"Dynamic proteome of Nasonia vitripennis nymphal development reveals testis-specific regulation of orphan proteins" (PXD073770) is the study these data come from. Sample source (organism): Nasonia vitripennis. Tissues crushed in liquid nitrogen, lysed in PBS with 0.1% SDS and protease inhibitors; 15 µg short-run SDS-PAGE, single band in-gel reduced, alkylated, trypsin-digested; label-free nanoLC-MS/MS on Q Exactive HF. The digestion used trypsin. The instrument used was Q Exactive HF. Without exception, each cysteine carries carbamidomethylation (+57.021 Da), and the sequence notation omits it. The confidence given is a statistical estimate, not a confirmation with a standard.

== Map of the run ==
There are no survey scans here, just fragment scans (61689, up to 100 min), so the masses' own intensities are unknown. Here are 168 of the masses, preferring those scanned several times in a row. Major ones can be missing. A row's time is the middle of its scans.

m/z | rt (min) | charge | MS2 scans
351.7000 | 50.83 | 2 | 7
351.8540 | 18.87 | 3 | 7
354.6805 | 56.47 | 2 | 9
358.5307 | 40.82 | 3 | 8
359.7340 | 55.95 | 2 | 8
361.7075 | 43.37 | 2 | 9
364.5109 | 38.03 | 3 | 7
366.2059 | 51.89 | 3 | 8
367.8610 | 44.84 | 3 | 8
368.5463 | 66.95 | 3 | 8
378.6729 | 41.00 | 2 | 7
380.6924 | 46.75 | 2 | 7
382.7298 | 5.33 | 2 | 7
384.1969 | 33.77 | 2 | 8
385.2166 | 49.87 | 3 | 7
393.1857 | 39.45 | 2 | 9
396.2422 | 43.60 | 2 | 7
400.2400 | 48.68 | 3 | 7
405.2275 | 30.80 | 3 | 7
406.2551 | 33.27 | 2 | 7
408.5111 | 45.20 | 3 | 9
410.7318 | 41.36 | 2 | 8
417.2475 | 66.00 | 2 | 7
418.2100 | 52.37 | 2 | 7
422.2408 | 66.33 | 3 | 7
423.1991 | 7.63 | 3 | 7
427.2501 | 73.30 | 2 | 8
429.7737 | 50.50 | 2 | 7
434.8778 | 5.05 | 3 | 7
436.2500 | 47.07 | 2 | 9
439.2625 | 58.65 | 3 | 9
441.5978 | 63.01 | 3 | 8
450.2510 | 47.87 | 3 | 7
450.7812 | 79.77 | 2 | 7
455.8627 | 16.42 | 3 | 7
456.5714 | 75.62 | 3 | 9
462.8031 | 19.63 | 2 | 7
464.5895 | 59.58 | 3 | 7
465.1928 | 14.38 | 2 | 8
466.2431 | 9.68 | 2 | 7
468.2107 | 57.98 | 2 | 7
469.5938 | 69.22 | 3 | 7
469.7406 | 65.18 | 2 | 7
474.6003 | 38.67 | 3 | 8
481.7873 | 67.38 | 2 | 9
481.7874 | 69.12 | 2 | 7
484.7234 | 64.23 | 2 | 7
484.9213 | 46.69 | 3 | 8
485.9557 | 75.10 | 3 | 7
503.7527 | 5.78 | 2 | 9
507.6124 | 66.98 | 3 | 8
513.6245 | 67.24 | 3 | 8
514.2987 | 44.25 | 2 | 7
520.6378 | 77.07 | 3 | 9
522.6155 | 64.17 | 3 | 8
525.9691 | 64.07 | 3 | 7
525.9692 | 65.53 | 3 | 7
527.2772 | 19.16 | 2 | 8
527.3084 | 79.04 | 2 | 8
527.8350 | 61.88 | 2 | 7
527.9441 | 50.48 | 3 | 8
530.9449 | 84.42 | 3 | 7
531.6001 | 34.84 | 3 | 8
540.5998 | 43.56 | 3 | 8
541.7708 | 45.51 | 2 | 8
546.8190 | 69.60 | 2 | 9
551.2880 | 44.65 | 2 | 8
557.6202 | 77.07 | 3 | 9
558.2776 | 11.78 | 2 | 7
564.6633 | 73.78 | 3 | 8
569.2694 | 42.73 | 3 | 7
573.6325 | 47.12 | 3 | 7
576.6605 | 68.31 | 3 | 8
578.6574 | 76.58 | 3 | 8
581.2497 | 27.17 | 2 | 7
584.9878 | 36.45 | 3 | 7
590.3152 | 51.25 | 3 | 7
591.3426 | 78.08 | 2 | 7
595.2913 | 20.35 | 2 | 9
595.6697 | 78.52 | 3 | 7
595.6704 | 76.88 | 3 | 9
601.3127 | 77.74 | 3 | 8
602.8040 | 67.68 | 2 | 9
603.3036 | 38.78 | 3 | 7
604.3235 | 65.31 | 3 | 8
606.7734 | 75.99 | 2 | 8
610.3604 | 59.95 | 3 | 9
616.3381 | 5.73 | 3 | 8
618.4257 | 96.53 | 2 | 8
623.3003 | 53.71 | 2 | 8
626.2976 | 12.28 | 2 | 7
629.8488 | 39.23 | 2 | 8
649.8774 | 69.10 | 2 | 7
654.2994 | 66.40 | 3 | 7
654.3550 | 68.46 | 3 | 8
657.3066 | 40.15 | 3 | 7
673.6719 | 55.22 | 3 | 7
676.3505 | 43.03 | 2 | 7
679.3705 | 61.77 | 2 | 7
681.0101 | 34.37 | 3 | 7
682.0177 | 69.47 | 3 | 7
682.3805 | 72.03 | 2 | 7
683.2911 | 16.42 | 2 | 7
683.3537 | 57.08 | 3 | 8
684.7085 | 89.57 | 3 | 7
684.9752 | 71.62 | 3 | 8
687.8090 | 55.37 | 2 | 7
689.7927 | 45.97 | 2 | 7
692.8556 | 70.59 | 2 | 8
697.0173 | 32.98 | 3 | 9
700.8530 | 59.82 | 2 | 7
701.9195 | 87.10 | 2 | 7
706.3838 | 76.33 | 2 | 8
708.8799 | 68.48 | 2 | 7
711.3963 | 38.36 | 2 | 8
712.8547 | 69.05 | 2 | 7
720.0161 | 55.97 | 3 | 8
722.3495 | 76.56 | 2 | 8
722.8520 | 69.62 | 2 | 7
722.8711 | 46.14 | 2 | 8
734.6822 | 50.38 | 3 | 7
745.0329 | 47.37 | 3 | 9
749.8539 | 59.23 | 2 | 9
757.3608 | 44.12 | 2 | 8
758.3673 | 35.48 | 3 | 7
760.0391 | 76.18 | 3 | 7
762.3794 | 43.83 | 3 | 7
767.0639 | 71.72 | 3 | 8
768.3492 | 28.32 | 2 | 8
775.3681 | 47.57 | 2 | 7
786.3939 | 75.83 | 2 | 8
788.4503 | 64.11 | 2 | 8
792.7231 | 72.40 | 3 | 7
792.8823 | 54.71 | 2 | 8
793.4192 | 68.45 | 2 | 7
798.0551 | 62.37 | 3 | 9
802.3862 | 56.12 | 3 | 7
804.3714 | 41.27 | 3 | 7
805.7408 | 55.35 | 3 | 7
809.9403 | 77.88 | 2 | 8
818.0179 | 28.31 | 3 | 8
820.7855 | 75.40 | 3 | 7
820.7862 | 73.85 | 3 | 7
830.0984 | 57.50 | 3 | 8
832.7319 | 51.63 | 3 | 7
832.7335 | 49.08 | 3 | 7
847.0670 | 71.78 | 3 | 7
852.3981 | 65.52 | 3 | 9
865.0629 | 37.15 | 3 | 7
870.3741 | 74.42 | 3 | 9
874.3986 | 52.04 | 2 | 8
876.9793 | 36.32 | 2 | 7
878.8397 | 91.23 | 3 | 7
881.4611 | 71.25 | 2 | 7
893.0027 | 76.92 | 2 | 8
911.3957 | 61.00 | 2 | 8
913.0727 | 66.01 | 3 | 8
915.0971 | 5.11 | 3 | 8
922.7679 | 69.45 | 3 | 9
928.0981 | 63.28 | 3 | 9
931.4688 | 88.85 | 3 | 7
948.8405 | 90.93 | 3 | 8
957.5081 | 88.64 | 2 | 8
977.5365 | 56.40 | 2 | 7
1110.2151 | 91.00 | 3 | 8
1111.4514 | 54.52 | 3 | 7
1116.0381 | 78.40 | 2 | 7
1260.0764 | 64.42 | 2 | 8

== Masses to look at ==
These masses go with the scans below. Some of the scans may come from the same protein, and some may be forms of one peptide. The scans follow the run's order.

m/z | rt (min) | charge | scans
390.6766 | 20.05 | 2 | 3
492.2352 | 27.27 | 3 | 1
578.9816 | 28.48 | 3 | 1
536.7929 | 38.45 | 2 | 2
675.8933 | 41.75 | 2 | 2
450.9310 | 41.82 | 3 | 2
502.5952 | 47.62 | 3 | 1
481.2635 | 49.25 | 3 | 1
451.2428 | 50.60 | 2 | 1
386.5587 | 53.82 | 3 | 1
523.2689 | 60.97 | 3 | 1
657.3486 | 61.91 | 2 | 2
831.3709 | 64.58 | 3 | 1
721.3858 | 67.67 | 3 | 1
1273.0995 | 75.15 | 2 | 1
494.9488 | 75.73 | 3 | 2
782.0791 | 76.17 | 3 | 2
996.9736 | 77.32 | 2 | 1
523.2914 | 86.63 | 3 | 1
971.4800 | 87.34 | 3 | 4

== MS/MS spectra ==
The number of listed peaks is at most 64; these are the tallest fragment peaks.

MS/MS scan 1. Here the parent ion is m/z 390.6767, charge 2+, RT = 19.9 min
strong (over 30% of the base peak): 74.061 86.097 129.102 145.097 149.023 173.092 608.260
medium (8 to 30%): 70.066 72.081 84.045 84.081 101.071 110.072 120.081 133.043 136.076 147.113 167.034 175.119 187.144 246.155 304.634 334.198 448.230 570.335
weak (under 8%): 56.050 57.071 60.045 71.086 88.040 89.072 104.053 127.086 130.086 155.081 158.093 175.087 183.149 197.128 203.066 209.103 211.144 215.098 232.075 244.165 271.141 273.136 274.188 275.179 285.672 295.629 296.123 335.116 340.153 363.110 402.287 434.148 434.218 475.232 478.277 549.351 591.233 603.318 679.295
Matched peaks: a1 = 74.06 | immonium M = 104.05 | a2 = 145.10 | b2-H2O = 155.08 | y1-NH3 = 158.09 | b2 = 173.09 | y1 = 175.12 | y5-NH3^2+ = 296.12 | y5^2+ = 304.63 | y6^2+ = 340.15 | int GMNM = 434.15 | y5-NH3 = 591.23 | y5 = 608.26 | y6 = 679.30
Peptide matches:
1) TAGMNMR (more likely than not)

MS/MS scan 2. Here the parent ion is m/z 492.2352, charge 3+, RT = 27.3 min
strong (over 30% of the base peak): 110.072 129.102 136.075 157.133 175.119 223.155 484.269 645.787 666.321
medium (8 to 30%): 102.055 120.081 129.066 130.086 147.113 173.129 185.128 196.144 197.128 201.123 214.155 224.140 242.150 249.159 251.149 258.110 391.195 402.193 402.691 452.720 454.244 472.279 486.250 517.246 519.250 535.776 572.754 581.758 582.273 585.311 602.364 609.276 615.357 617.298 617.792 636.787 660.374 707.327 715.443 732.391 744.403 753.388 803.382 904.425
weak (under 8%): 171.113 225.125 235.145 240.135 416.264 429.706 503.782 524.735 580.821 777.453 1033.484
Matched peaks: immonium E = 102.06 | immonium H = 110.07 | immonium F = 120.08 | int GA = 129.07 | a2 = 157.13 | int LG = 171.11 | y1 = 175.12 | b2 = 185.13 | a3 = 214.16 | b3-H2O = 224.14 | b3 = 242.15 | int GAE = 258.11 | y3 = 391.20 | y6^2+ = 402.19 | y7^2+ = 452.72 | y8^2+ = 517.25 | y4 = 519.25 | y9-H2O^2+ = 572.75 | y9^2+ = 581.76 | y11-H2O^2+ = 636.79 | y11^2+ = 645.79 | y5 = 666.32 | y6 = 803.38 | y7 = 904.43 | y8 = 1033.48
Peptide matches:
1) ALGAEETHFQSER (almost certain)

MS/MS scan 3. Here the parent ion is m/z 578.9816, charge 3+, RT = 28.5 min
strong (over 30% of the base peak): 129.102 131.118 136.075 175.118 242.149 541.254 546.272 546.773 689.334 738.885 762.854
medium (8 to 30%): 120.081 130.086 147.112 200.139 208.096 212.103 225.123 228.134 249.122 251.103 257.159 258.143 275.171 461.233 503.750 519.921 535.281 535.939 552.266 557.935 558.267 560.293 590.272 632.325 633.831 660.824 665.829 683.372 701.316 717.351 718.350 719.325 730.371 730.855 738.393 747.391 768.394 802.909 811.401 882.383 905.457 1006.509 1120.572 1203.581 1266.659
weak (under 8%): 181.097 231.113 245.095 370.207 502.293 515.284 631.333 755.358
Matched peaks: immonium F = 120.08 | y1-H2O = 129.10 | y1-NH3 = 130.09 | y1 = 147.11 | b2-NH3 = 225.12 | b2 = 242.15 | y2-H2O = 257.16 | y2-NH3 = 258.14 | y2 = 275.17 | b3 = 370.21 | y4 = 502.29 | y8^2+ = 503.75 | y9^2+ = 560.29 | y5 = 631.33 | y10^2+ = 633.83 | y11^2+ = 683.37 | y12-H2O^2+ = 738.39 | y12-NH3^2+ = 738.89 | y12^2+ = 747.39 | y6 = 768.39 | y13-NH3^2+ = 802.91 | y7 = 905.46 | y8 = 1006.51 | y10 = 1266.66
Peptide matches:
1) LQQVFLTHHEQVQK (almost certain)

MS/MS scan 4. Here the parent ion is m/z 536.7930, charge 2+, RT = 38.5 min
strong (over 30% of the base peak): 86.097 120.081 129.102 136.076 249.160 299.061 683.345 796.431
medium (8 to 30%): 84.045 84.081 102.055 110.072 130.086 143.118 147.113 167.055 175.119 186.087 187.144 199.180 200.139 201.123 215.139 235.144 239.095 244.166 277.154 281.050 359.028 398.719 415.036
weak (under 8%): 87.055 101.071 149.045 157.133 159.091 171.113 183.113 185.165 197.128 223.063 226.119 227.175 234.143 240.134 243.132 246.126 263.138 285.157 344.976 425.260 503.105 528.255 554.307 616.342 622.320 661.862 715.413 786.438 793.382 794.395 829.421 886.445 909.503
Matched peaks: immonium E-H2O = 84.05 | immonium L/I = 86.10 | immonium E = 102.06 | immonium H = 110.07 | immonium Y = 136.08 | y1 = 175.12 | int LI-CO = 199.18 | int IE-CO = 215.14 | int LI = 227.18 | int IE = 243.13 | a2 = 249.16 | b2 = 277.15 | y6^2+ = 398.72 | y3 = 425.26 | y4 = 554.31 | y5 = 683.35 | y6 = 796.43
Peptide matches:
1) YLIEEHLR (almost certain)

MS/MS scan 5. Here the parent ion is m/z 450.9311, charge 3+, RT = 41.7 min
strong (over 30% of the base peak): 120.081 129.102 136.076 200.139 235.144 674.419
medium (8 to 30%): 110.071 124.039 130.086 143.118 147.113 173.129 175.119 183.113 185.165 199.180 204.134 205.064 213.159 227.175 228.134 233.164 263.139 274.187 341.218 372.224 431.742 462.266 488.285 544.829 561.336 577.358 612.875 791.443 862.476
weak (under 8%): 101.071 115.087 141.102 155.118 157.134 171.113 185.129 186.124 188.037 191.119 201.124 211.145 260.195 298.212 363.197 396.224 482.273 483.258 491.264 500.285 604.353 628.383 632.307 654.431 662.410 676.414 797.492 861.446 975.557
Matched peaks: immonium Q = 101.07 | y1-H2O = 129.10 | y1-NH3 = 130.09 | immonium Y = 136.08 | y1 = 147.11 | y2-H2O = 186.12 | y2 = 204.13 | a2 = 235.14 | b2 = 263.14 | int LLA = 298.21 | y4 = 372.22 | y7^2+ = 396.22 | y8^2+ = 431.74 | y5-NH3 = 483.26 | y9^2+ = 488.29 | int AYKQ = 491.26 | y5 = 500.29 | y10^2+ = 544.83 | y6 = 628.38 | y7 = 791.44 | y8 = 862.48 | y9 = 975.56
Peptide matches:
1) YVLLAYKQPAGK (almost certain)

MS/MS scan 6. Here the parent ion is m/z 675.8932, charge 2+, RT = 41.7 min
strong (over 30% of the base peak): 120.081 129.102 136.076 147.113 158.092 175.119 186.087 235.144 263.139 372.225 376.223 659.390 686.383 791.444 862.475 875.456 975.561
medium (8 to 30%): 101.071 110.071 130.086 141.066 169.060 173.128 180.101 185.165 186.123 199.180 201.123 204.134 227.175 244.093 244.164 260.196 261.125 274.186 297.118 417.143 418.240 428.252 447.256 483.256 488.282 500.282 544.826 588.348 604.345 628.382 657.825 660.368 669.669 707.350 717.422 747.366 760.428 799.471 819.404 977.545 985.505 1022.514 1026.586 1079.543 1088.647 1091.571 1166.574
The same neutral mass as scan 5, in a different charge state and at about the same time. Shared peaks include scan 5's y4, y5, y6, y7, y8, y9, y9^2+ and y10^2+.
Matched peaks: immonium Q = 101.07 | y1-H2O = 129.10 | y1-NH3 = 130.09 | immonium Y = 136.08 | y1 = 147.11 | y2-H2O = 186.12 | int LL-CO = 199.18 | y2 = 204.13 | int LL = 227.18 | a2 = 235.14 | b2 = 263.14 | y4 = 372.23 | b3 = 376.22 | y5-NH3 = 483.26 | y9^2+ = 488.28 | y5 = 500.28 | y10^2+ = 544.83 | y6 = 628.38 | y7 = 791.44 | y8 = 862.48 | y9 = 975.56 | y10 = 1088.65
Peptide matches:
1) YVLLAYKQPAGK (almost certain)

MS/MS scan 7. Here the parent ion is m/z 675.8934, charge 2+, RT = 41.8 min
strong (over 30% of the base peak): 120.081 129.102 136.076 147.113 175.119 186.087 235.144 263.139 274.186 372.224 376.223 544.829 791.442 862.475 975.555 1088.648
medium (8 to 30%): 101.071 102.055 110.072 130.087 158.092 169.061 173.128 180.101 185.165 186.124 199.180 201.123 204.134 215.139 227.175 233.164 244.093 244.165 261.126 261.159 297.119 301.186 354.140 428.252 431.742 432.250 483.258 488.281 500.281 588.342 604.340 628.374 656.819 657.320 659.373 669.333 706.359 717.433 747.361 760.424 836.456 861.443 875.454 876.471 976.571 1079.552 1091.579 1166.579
Same precursor as scan 6 and at about the same time. Shared peaks include that scan's y5, y6, y7, y8, y9, y9^2+, y10 and y10^2+.
Matched peaks: immonium Q = 101.07 | y1-H2O = 129.10 | y1-NH3 = 130.09 | immonium Y = 136.08 | y1 = 147.11 | y2-H2O = 186.12 | int LL-CO = 199.18 | y2 = 204.13 | int LL = 227.18 | a2 = 235.14 | b2 = 263.14 | y4 = 372.22 | b3 = 376.22 | y8^2+ = 431.74 | y5-NH3 = 483.26 | y9^2+ = 488.28 | y5 = 500.28 | y10^2+ = 544.83 | y6 = 628.37 | y7 = 791.44 | y8 = 862.48 | y9 = 975.56 | y10 = 1088.65
Peptide matches:
1) YVLLAYKQPAGK (almost certain)

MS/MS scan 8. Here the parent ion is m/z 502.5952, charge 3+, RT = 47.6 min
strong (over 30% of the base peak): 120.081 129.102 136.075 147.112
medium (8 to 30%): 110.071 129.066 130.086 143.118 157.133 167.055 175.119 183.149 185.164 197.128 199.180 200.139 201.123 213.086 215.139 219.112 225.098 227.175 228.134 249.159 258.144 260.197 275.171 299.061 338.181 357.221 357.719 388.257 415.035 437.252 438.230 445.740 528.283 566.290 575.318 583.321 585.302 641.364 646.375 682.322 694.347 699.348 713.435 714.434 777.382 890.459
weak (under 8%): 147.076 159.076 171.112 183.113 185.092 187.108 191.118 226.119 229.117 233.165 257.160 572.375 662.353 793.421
Matched peaks: immonium H = 110.07 | immonium F = 120.08 | y1-H2O = 129.10 | y1-NH3 = 130.09 | immonium Y = 136.08 | y1 = 147.11 | b2 = 225.10 | y2-H2O = 257.16 | y2-NH3 = 258.14 | y2 = 275.17 | b3 = 338.18 | b4 = 437.25 | y3 = 438.23 | b5 = 566.29 | y4 = 585.30 | y5-NH3 = 682.32 | b6 = 694.35 | y5 = 699.35
Peptide matches:
1) SHLVEQINFYQK (almost certain)

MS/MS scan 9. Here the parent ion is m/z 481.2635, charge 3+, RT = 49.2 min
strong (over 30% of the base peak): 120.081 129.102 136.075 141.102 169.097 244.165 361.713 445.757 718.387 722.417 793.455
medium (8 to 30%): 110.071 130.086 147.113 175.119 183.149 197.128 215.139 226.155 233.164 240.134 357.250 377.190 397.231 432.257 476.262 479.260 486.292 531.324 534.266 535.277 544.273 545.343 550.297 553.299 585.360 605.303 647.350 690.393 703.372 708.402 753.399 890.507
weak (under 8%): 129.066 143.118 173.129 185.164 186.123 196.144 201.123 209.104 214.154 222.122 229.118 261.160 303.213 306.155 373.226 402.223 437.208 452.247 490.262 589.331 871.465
Matched peaks: y1-H2O = 129.10 | y1-NH3 = 130.09 | immonium Y = 136.08 | y1 = 147.11 | a2 = 214.15 | y2 = 303.21 | y3 = 432.26 | b4-H2O = 452.25 | y8^2+ = 544.27 | y4 = 545.34 | b5-H2O = 553.30 | y5-H2O = 690.39 | y5 = 708.40 | y6 = 871.47
Peptide matches:
1) QIIDTYYLERK (almost certain)

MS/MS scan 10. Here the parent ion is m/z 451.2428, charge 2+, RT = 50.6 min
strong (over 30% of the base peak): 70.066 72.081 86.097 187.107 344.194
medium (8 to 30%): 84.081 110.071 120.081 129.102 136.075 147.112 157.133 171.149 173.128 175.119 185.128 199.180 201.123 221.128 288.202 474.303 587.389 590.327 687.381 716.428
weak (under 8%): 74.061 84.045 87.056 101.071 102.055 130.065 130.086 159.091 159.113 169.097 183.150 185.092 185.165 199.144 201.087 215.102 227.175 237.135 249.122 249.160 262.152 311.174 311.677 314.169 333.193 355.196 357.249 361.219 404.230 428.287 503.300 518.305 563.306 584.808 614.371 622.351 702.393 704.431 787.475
Matched peaks: immonium P = 70.07 | immonium V = 72.08 | immonium K-NH3 = 84.08 | y1-H2O = 129.10 | y1-NH3 = 130.09 | y1 = 147.11 | immonium W = 159.09 | a2 = 187.11 | b2 = 215.10 | y2 = 333.19 | y6^2+ = 344.19 | int PSVA = 355.20 | y3 = 404.23 | y4 = 503.30 | y5 = 590.33 | y6 = 687.38
Peptide matches:
1) DVPSVAWK (almost certain)

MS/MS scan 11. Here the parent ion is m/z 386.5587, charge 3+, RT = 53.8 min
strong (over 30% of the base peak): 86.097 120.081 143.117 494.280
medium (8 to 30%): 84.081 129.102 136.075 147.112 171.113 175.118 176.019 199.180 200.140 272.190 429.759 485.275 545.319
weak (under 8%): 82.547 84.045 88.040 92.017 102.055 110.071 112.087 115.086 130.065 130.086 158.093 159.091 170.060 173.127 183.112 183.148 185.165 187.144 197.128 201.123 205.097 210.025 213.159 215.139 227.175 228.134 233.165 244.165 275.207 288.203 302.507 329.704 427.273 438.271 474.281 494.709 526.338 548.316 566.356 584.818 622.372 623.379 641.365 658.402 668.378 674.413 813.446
Matched peaks: immonium E-H2O = 84.05 | immonium L/I = 86.10 | immonium D = 88.04 | immonium E = 102.06 | immonium R-NH3 = 112.09 | a2 = 143.12 | y1-NH3 = 158.09 | b2 = 171.11 | int SL-CO = 173.13 | y1 = 175.12 | int SL-H2O = 183.11 | int VL-CO = 185.17 | int SL = 201.12 | int VL = 213.16 | y4^2+ = 272.19 | y5^2+ = 329.70 | y3-NH3 = 427.27 | y7^2+ = 429.76 | y8-H2O^2+ = 485.28 | y8^2+ = 494.28 | y4-NH3 = 526.34 | y5-NH3 = 641.37 | y5 = 658.40
Peptide matches:
1) GLESLDVLRR (almost certain)

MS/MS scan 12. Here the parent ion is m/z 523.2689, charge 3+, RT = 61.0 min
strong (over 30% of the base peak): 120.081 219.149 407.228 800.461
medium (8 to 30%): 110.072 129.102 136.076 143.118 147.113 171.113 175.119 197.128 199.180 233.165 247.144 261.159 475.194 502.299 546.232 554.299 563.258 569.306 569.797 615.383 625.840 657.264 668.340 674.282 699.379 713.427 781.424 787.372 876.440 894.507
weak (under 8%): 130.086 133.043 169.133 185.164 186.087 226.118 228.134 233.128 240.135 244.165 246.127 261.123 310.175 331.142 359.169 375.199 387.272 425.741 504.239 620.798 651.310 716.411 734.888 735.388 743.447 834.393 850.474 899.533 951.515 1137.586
Matched peaks: immonium F = 120.08 | y1-H2O = 129.10 | y1-NH3 = 130.09 | immonium C(cam) = 133.04 | immonium Y = 136.08 | y1 = 147.11 | b2-H2O = 226.12 | y2 = 310.18 | int NFP = 359.17 | int LNF = 375.20 | y3 = 407.23 | b4 = 475.19 | b5 = 546.23 | y4 = 554.30 | y5-NH3 = 651.31 | b6-NH3 = 657.26 | y5 = 668.34 | b6 = 674.28 | y6 = 781.42 | b7 = 787.37 | y7 = 894.51
Peptide matches:
1) KDCAAQLLNFPYK (almost certain)

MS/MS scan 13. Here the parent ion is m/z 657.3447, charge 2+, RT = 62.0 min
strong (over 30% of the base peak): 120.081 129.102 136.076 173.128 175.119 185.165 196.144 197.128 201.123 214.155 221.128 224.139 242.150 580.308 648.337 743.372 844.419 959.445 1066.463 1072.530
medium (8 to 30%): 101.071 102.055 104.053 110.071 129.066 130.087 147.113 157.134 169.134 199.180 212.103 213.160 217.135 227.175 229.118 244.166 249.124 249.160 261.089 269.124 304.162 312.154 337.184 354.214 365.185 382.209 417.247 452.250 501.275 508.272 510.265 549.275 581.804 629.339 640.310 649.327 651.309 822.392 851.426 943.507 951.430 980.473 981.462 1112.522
Relative to scan 9, the neutral mass is about 128.09 Da lighter. Moved by the same mass: that scan's y2 to 175.12 (y1 here), y3 to 304.16 (y2 here), y4 to 417.25 (y3 here), y5 to 580.31 (y4 here), y6 to 743.37 (y5 here).
Matched peaks: a1 = 101.07 | immonium E = 102.06 | immonium Y = 136.08 | y1 = 175.12 | a2 = 214.16 | b2-H2O = 224.14 | b2 = 242.15 | y2 = 304.16 | y3 = 417.25 | b4-H2O = 452.25 | y4 = 580.31 | precursor-H2O^2+ = 648.34 | y5 = 743.37 | y6 = 844.42 | y7 = 959.45 | y8 = 1072.53
Peptide matches:
1) QIIDTYYLER (highly likely)
Apparently also in the isolation window: SIMETVASQMSK [z=2] - y1 = 147.11 | b2 = 201.12 | y3 = 365.19 | y6 = 651.31 | y8 = 851.43 | y9 = 980.47

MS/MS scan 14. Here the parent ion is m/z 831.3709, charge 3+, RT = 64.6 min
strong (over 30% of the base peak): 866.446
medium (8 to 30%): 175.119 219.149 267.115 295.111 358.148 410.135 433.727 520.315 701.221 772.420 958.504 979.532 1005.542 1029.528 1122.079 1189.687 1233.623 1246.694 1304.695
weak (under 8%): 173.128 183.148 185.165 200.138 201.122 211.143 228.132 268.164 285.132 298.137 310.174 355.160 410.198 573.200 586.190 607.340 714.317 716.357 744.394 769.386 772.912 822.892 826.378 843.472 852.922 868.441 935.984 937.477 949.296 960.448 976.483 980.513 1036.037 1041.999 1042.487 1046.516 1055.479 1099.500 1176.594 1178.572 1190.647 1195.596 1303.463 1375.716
Matched peaks: y1 = 175.12 | int PL-CO = 183.15 | int PL = 211.14 | a2 = 267.12 | int GPL = 268.16 | b2 = 295.11 | int PAE = 298.14 | int PAEG = 355.16 | b3 = 410.14 | y8^2+ = 433.73 | b4 = 573.20 | y5-H2O = 607.34 | y7 = 769.39 | y15^2+ = 772.42 | y8 = 866.45 | b7 = 949.30 | y9 = 979.53 | y19^2+ = 1042.00 | y20^2+ = 1099.50 | y11 = 1189.69 | y12 = 1246.69 | b11 = 1303.46 | y13 = 1375.72
Peptide matches:
1) M[Oxidation]FDYTDCPAEGPLLPGSHAIER (highly likely)

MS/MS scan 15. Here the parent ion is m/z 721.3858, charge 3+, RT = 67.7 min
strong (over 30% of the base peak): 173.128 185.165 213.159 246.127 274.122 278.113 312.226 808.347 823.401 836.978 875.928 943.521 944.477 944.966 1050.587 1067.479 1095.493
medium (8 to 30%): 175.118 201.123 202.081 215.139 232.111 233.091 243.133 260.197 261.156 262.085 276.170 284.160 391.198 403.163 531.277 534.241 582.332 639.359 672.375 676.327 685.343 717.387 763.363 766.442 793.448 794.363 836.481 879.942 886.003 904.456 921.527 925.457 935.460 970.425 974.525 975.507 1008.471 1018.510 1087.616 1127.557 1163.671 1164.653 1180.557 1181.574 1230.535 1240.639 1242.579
Matched peaks: y1 = 175.12 | a2 = 185.17 | b2 = 213.16 | b3 = 312.23 | y6 = 676.33 | y15^2+ = 875.93 | y16^2+ = 925.46
Peptide matches:
1) LVVVPESEKIYVEEVESGR as its M+1 isotope (more likely than not)

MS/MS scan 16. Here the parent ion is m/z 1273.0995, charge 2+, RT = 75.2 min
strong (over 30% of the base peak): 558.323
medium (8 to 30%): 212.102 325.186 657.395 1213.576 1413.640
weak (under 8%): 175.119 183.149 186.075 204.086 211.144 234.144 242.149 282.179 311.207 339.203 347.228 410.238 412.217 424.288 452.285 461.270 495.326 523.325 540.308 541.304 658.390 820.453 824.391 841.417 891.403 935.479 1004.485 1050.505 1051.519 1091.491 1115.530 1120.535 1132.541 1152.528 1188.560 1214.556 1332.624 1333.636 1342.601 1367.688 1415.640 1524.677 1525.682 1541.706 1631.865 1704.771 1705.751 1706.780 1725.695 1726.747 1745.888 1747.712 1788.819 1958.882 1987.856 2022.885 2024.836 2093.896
Matched peaks: int PI-CO = 183.15 | int PI = 211.14 | int PN = 212.10 | y2 = 234.14 | b3 = 242.15 | int API = 282.18 | a4 = 311.21 | int PNI = 325.19 | b4 = 339.20 | y3 = 347.23 | int PNIS = 412.22 | a5 = 424.29 | b5 = 452.29 | y4 = 461.27 | a6 = 495.33 | b6 = 523.33 | y5-H2O = 540.31 | y5 = 558.32 | y6 = 657.40 | y7 = 820.45 | b9-NH3 = 824.39 | b9 = 841.42 | y8 = 935.48 | b10 = 1004.49 | y9 = 1050.51 | b11 = 1132.54 | y20^2+ = 1152.53 | y10 = 1213.58 | b13 = 1332.62 | y11 = 1342.60 | y12 = 1413.64 | y13-NH3 = 1524.68 | y13-NH3 M+1 = 1525.68 | y13 = 1541.71 | y14 = 1704.77 | y17-CH4SO = 1958.88 | b18 = 1987.86 | y17 = 2022.89 | y18 = 2093.90
Peptide matches:
1) LGAPIAGNM[Oxidation]YQAEYDDYVPNISK (almost certain)

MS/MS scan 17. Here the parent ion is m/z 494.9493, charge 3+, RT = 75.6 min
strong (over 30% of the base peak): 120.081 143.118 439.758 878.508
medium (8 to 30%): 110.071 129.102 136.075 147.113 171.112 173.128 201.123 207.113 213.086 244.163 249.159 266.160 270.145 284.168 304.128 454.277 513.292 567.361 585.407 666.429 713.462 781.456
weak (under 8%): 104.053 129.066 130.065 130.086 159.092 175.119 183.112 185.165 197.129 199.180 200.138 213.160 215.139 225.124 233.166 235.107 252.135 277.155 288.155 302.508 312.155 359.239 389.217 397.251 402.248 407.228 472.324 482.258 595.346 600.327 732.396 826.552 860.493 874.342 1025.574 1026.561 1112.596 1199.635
Matched peaks: immonium H = 110.07 | immonium F = 120.08 | y1-H2O = 129.10 | y1-NH3 = 130.09 | a2 = 143.12 | y1 = 147.11 | b2 = 171.11 | int IS-CO = 173.13 | int IS-H2O = 183.11 | int VI-CO = 185.17 | int IS = 201.12 | int SF-CO = 207.11 | int PD = 213.09 | int VI = 213.16 | int SF = 235.11 | y2-H2O = 266.16 | int ISS-H2O = 270.15 | y2 = 284.17 | int ISS = 288.16 | int PDV = 312.16 | y3 = 397.25 | y8^2+ = 439.76 | y4 = 454.28 | int PDVIG = 482.26 | y9^2+ = 513.29 | y5 = 567.36 | int PDVIGI = 595.35 | y11^2+ = 600.33 | y6 = 666.43 | y7 = 781.46 | y8-H2O = 860.49 | y8 = 878.51 | y9 = 1025.57 | y11 = 1199.64
Peptide matches:
1) GIISSFPDVIGIHK (almost certain)
Apparently also in the isolation window: YLQLLALR [z=2] - y1 = 175.12 | b2 = 277.16 | y3 = 359.24 | y4 = 472.32 | y5 = 585.41 | y6 = 713.46 | y7 = 826.55

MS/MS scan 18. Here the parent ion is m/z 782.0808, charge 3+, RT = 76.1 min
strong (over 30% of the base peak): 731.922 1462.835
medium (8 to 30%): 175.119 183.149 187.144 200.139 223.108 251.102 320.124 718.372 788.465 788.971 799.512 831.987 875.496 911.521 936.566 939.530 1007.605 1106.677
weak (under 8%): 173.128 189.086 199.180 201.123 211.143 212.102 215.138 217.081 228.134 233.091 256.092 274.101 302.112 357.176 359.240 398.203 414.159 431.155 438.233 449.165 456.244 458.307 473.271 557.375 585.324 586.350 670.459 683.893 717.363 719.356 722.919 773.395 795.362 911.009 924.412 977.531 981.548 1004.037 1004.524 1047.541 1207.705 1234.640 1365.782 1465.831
Matched peaks: int SL-CO = 173.13 | y1 = 175.12 | int LP-CO = 183.15 | int SE-CO = 189.09 | int SL = 201.12 | int LP = 211.14 | int SE = 217.08 | a2 = 223.11 | b2-H2O = 233.09 | b2 = 251.10 | int SEG-H2O = 256.09 | int SEG = 274.10 | b3-H2O = 320.12 | int PGTT = 357.18 | y3 = 359.24 | b4-H2O = 449.17 | int PGTTV = 456.24 | y4 = 458.31 | y5 = 557.38 | y6 = 670.46 | y14-H2O^2+ = 722.92 | y14^2+ = 731.92 | y15^2+ = 788.47 | y15^2+ M+1 = 788.97 | y7 = 799.51 | y16^2+ = 831.99 | y17^2+ = 875.50 | y18^2+ = 911.01 | y8 = 936.57 | y19^2+ = 939.53 | y20^2+ = 1004.04 | y9 = 1007.61 | y10 = 1106.68 | y11 = 1207.71 | y13 = 1365.78 | y14 = 1462.84
Peptide matches:
1) YSSEGASSLPGTTVAHELVVAIR (highly likely)

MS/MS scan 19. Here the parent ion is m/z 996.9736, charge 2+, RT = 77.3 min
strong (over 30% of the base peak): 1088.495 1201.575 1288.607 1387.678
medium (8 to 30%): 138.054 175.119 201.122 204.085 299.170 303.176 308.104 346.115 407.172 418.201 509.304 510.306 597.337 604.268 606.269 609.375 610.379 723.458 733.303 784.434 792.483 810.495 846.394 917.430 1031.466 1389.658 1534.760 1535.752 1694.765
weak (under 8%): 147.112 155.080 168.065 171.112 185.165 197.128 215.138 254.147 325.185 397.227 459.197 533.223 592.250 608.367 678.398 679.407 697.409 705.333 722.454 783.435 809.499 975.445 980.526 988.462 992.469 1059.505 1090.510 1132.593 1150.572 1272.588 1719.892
Matched peaks: b2 = 171.11 | y1 = 175.12 | int SL = 201.12 | b3 = 299.17 | y3 = 303.18 | int CF = 308.10 | int GQC = 346.12 | int CFV = 407.17 | y4 = 418.20 | b4 = 459.20 | y5 = 533.22 | y6 = 604.27 | b5 = 606.27 | b6 = 705.33 | y7 = 733.30 | y8 = 846.39 | y9 = 917.43 | precursor-NH3^2+ = 988.46 | y10 = 1031.47 | b10-NH3 = 1059.51 | y11 = 1088.50 | y12 = 1201.58 | y13 = 1288.61 | y14 = 1387.68 | b13 = 1389.66 | y15 = 1534.76 | y15 M+1 = 1535.75 | y16 = 1694.77
Peptide matches:
1) IGQCFVSLGNALEADDAGR (almost certain)

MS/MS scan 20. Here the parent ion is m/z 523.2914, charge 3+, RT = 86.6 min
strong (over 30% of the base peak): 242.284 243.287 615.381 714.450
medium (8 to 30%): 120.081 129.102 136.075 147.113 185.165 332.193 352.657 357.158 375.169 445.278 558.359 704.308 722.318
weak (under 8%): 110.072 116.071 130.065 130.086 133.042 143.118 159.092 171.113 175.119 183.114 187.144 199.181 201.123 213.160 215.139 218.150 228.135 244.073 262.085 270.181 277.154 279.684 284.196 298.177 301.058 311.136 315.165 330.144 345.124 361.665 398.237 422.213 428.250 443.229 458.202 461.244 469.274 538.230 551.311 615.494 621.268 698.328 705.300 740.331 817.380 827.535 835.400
Matched peaks: y1-H2O = 129.10 | y1-NH3 = 130.09 | a1 = 133.04 | immonium Y = 136.08 | int GL-CO = 143.12 | y1 = 147.11 | int GL = 171.11 | int LV-CO = 185.17 | int TI-CO = 187.14 | y2-NH3 = 201.12 | int LV = 213.16 | int TI = 215.14 | y2 = 218.15 | int LN = 228.14 | b2-H2O = 244.07 | b2 = 262.09 | int LVG = 270.18 | int IY = 277.15 | y5^2+ = 279.68 | int GLL = 284.20 | y3-NH3 = 315.17 | y3 = 332.19 | b3-H2O = 357.16 | b3 = 375.17 | y11^3+ = 398.24 | y4-NH3 = 428.25 | y4 = 445.28 | b4 = 538.23 | y5 = 558.36 | y6 = 615.38 | b5-H2O = 621.27 | y7 = 714.45 | b6-H2O = 722.32 | b6 = 740.33 | y8 = 827.54 | b7-H2O = 835.40
Peptide matches:
1) CTIYTTLVGLLNAK as its M+1 isotope (almost certain)

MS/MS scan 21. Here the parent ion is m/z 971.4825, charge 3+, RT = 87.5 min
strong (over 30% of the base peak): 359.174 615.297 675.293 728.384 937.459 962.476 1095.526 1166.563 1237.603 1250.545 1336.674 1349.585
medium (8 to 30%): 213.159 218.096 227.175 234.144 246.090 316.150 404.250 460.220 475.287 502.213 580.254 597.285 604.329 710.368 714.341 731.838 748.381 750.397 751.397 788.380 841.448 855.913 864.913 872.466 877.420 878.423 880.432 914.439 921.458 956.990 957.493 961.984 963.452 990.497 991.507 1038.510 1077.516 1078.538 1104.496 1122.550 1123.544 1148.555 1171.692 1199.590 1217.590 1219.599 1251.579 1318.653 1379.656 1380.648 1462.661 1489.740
Matched peaks: -
Peptide matches: no peptide assigned

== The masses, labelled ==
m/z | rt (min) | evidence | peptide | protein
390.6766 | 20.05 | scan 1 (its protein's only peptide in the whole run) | TAGMNMR (uncertain) | Integrase catalytic domain-containing protein (A0A7M7LV28), if the peptide is right (rests on one peptide)
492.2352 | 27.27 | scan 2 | ALGAEETHFQSER | Sorting nexin (A0A7M7G3E6)
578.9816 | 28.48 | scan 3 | LQQVFLTHHEQVQK | Nuclear cap-binding protein subunit 1 (A0A7M7H6K6)
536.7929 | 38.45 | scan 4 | YLIEEHLR | Nuclear cap-binding protein subunit 1 (A0A7M7H6K6)
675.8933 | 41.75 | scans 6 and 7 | YVLLAYKQPAGK | Uncharacterized protein (A0A7M7IUD7)
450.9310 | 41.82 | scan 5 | YVLLAYKQPAGK | Uncharacterized protein (A0A7M7IUD7)
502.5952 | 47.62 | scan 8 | SHLVEQINFYQK | Sorting nexin (A0A7M7G3E6)
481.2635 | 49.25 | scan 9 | QIIDTYYLERK | Nuclear cap-binding protein subunit 1 (A0A7M7H6K6)
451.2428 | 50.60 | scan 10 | DVPSVAWK | Uncharacterized protein (A0A7M7IUD7)
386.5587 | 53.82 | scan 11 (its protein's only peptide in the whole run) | GLESLDVLRR | Complex 1 LYR protein domain-containing protein (A0A7M7QR07) (rests on one peptide)
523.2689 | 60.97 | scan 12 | KDCAAQLLNFPYK | Nuclear cap-binding protein subunit 1 (A0A7M7H6K6)
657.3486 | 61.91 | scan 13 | QIIDTYYLER | Nuclear cap-binding protein subunit 1 (A0A7M7H6K6)
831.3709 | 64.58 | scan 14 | M[Oxidation]FDYTDCPAEGPLLPGSHAIER | Nuclear cap-binding protein subunit 1 (A0A7M7H6K6)
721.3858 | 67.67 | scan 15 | LVVVPESEKIYVEEVESGR as its M+1 isotope (uncertain) | Sorting nexin (A0A7M7G3E6), if the peptide is right
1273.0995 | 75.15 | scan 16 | LGAPIAGNM[Oxidation]YQAEYDDYVPNISK | Uncharacterized protein (A0A7M7IUD7)
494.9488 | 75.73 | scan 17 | GIISSFPDVIGIHK | Sorting nexin (A0A7M7G3E6)
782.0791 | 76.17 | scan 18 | YSSEGASSLPGTTVAHELVVAIR | Nuclear cap-binding protein subunit 1 (A0A7M7H6K6)
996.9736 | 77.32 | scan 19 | IGQCFVSLGNALEADDAGR | Sorting nexin (A0A7M7G3E6)
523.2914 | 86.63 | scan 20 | CTIYTTLVGLLNAK as its M+1 isotope | Nuclear cap-binding protein subunit 1 (A0A7M7H6K6)
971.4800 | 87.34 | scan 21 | unknown | -

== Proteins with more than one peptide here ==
- Scans 2, 8, 17 and 19: 4 peptides of Sorting nexin (100117499, A0A7M7G3E6). These scans cover residues 378-396, 439-452, 488-500 and 510-521 of its 534 residues. Scan 15 may belong here too.
- Scans 3, 4, 9, 12, 13, 14, 18 and 20: 8 peptides of Nuclear cap-binding protein subunit 1 (100113558, A0A7M7H6K6). These scans cover residues 85-98, 293-345, 490-512 and 748-761 of its 791 residues.
- Scans 5, 6, 7, 10 and 16: 3 peptides of Uncharacterized protein (100124111, A0A7M7IUD7). These scans cover residues 66-73, 136-147 and 178-200 of its 206 residues.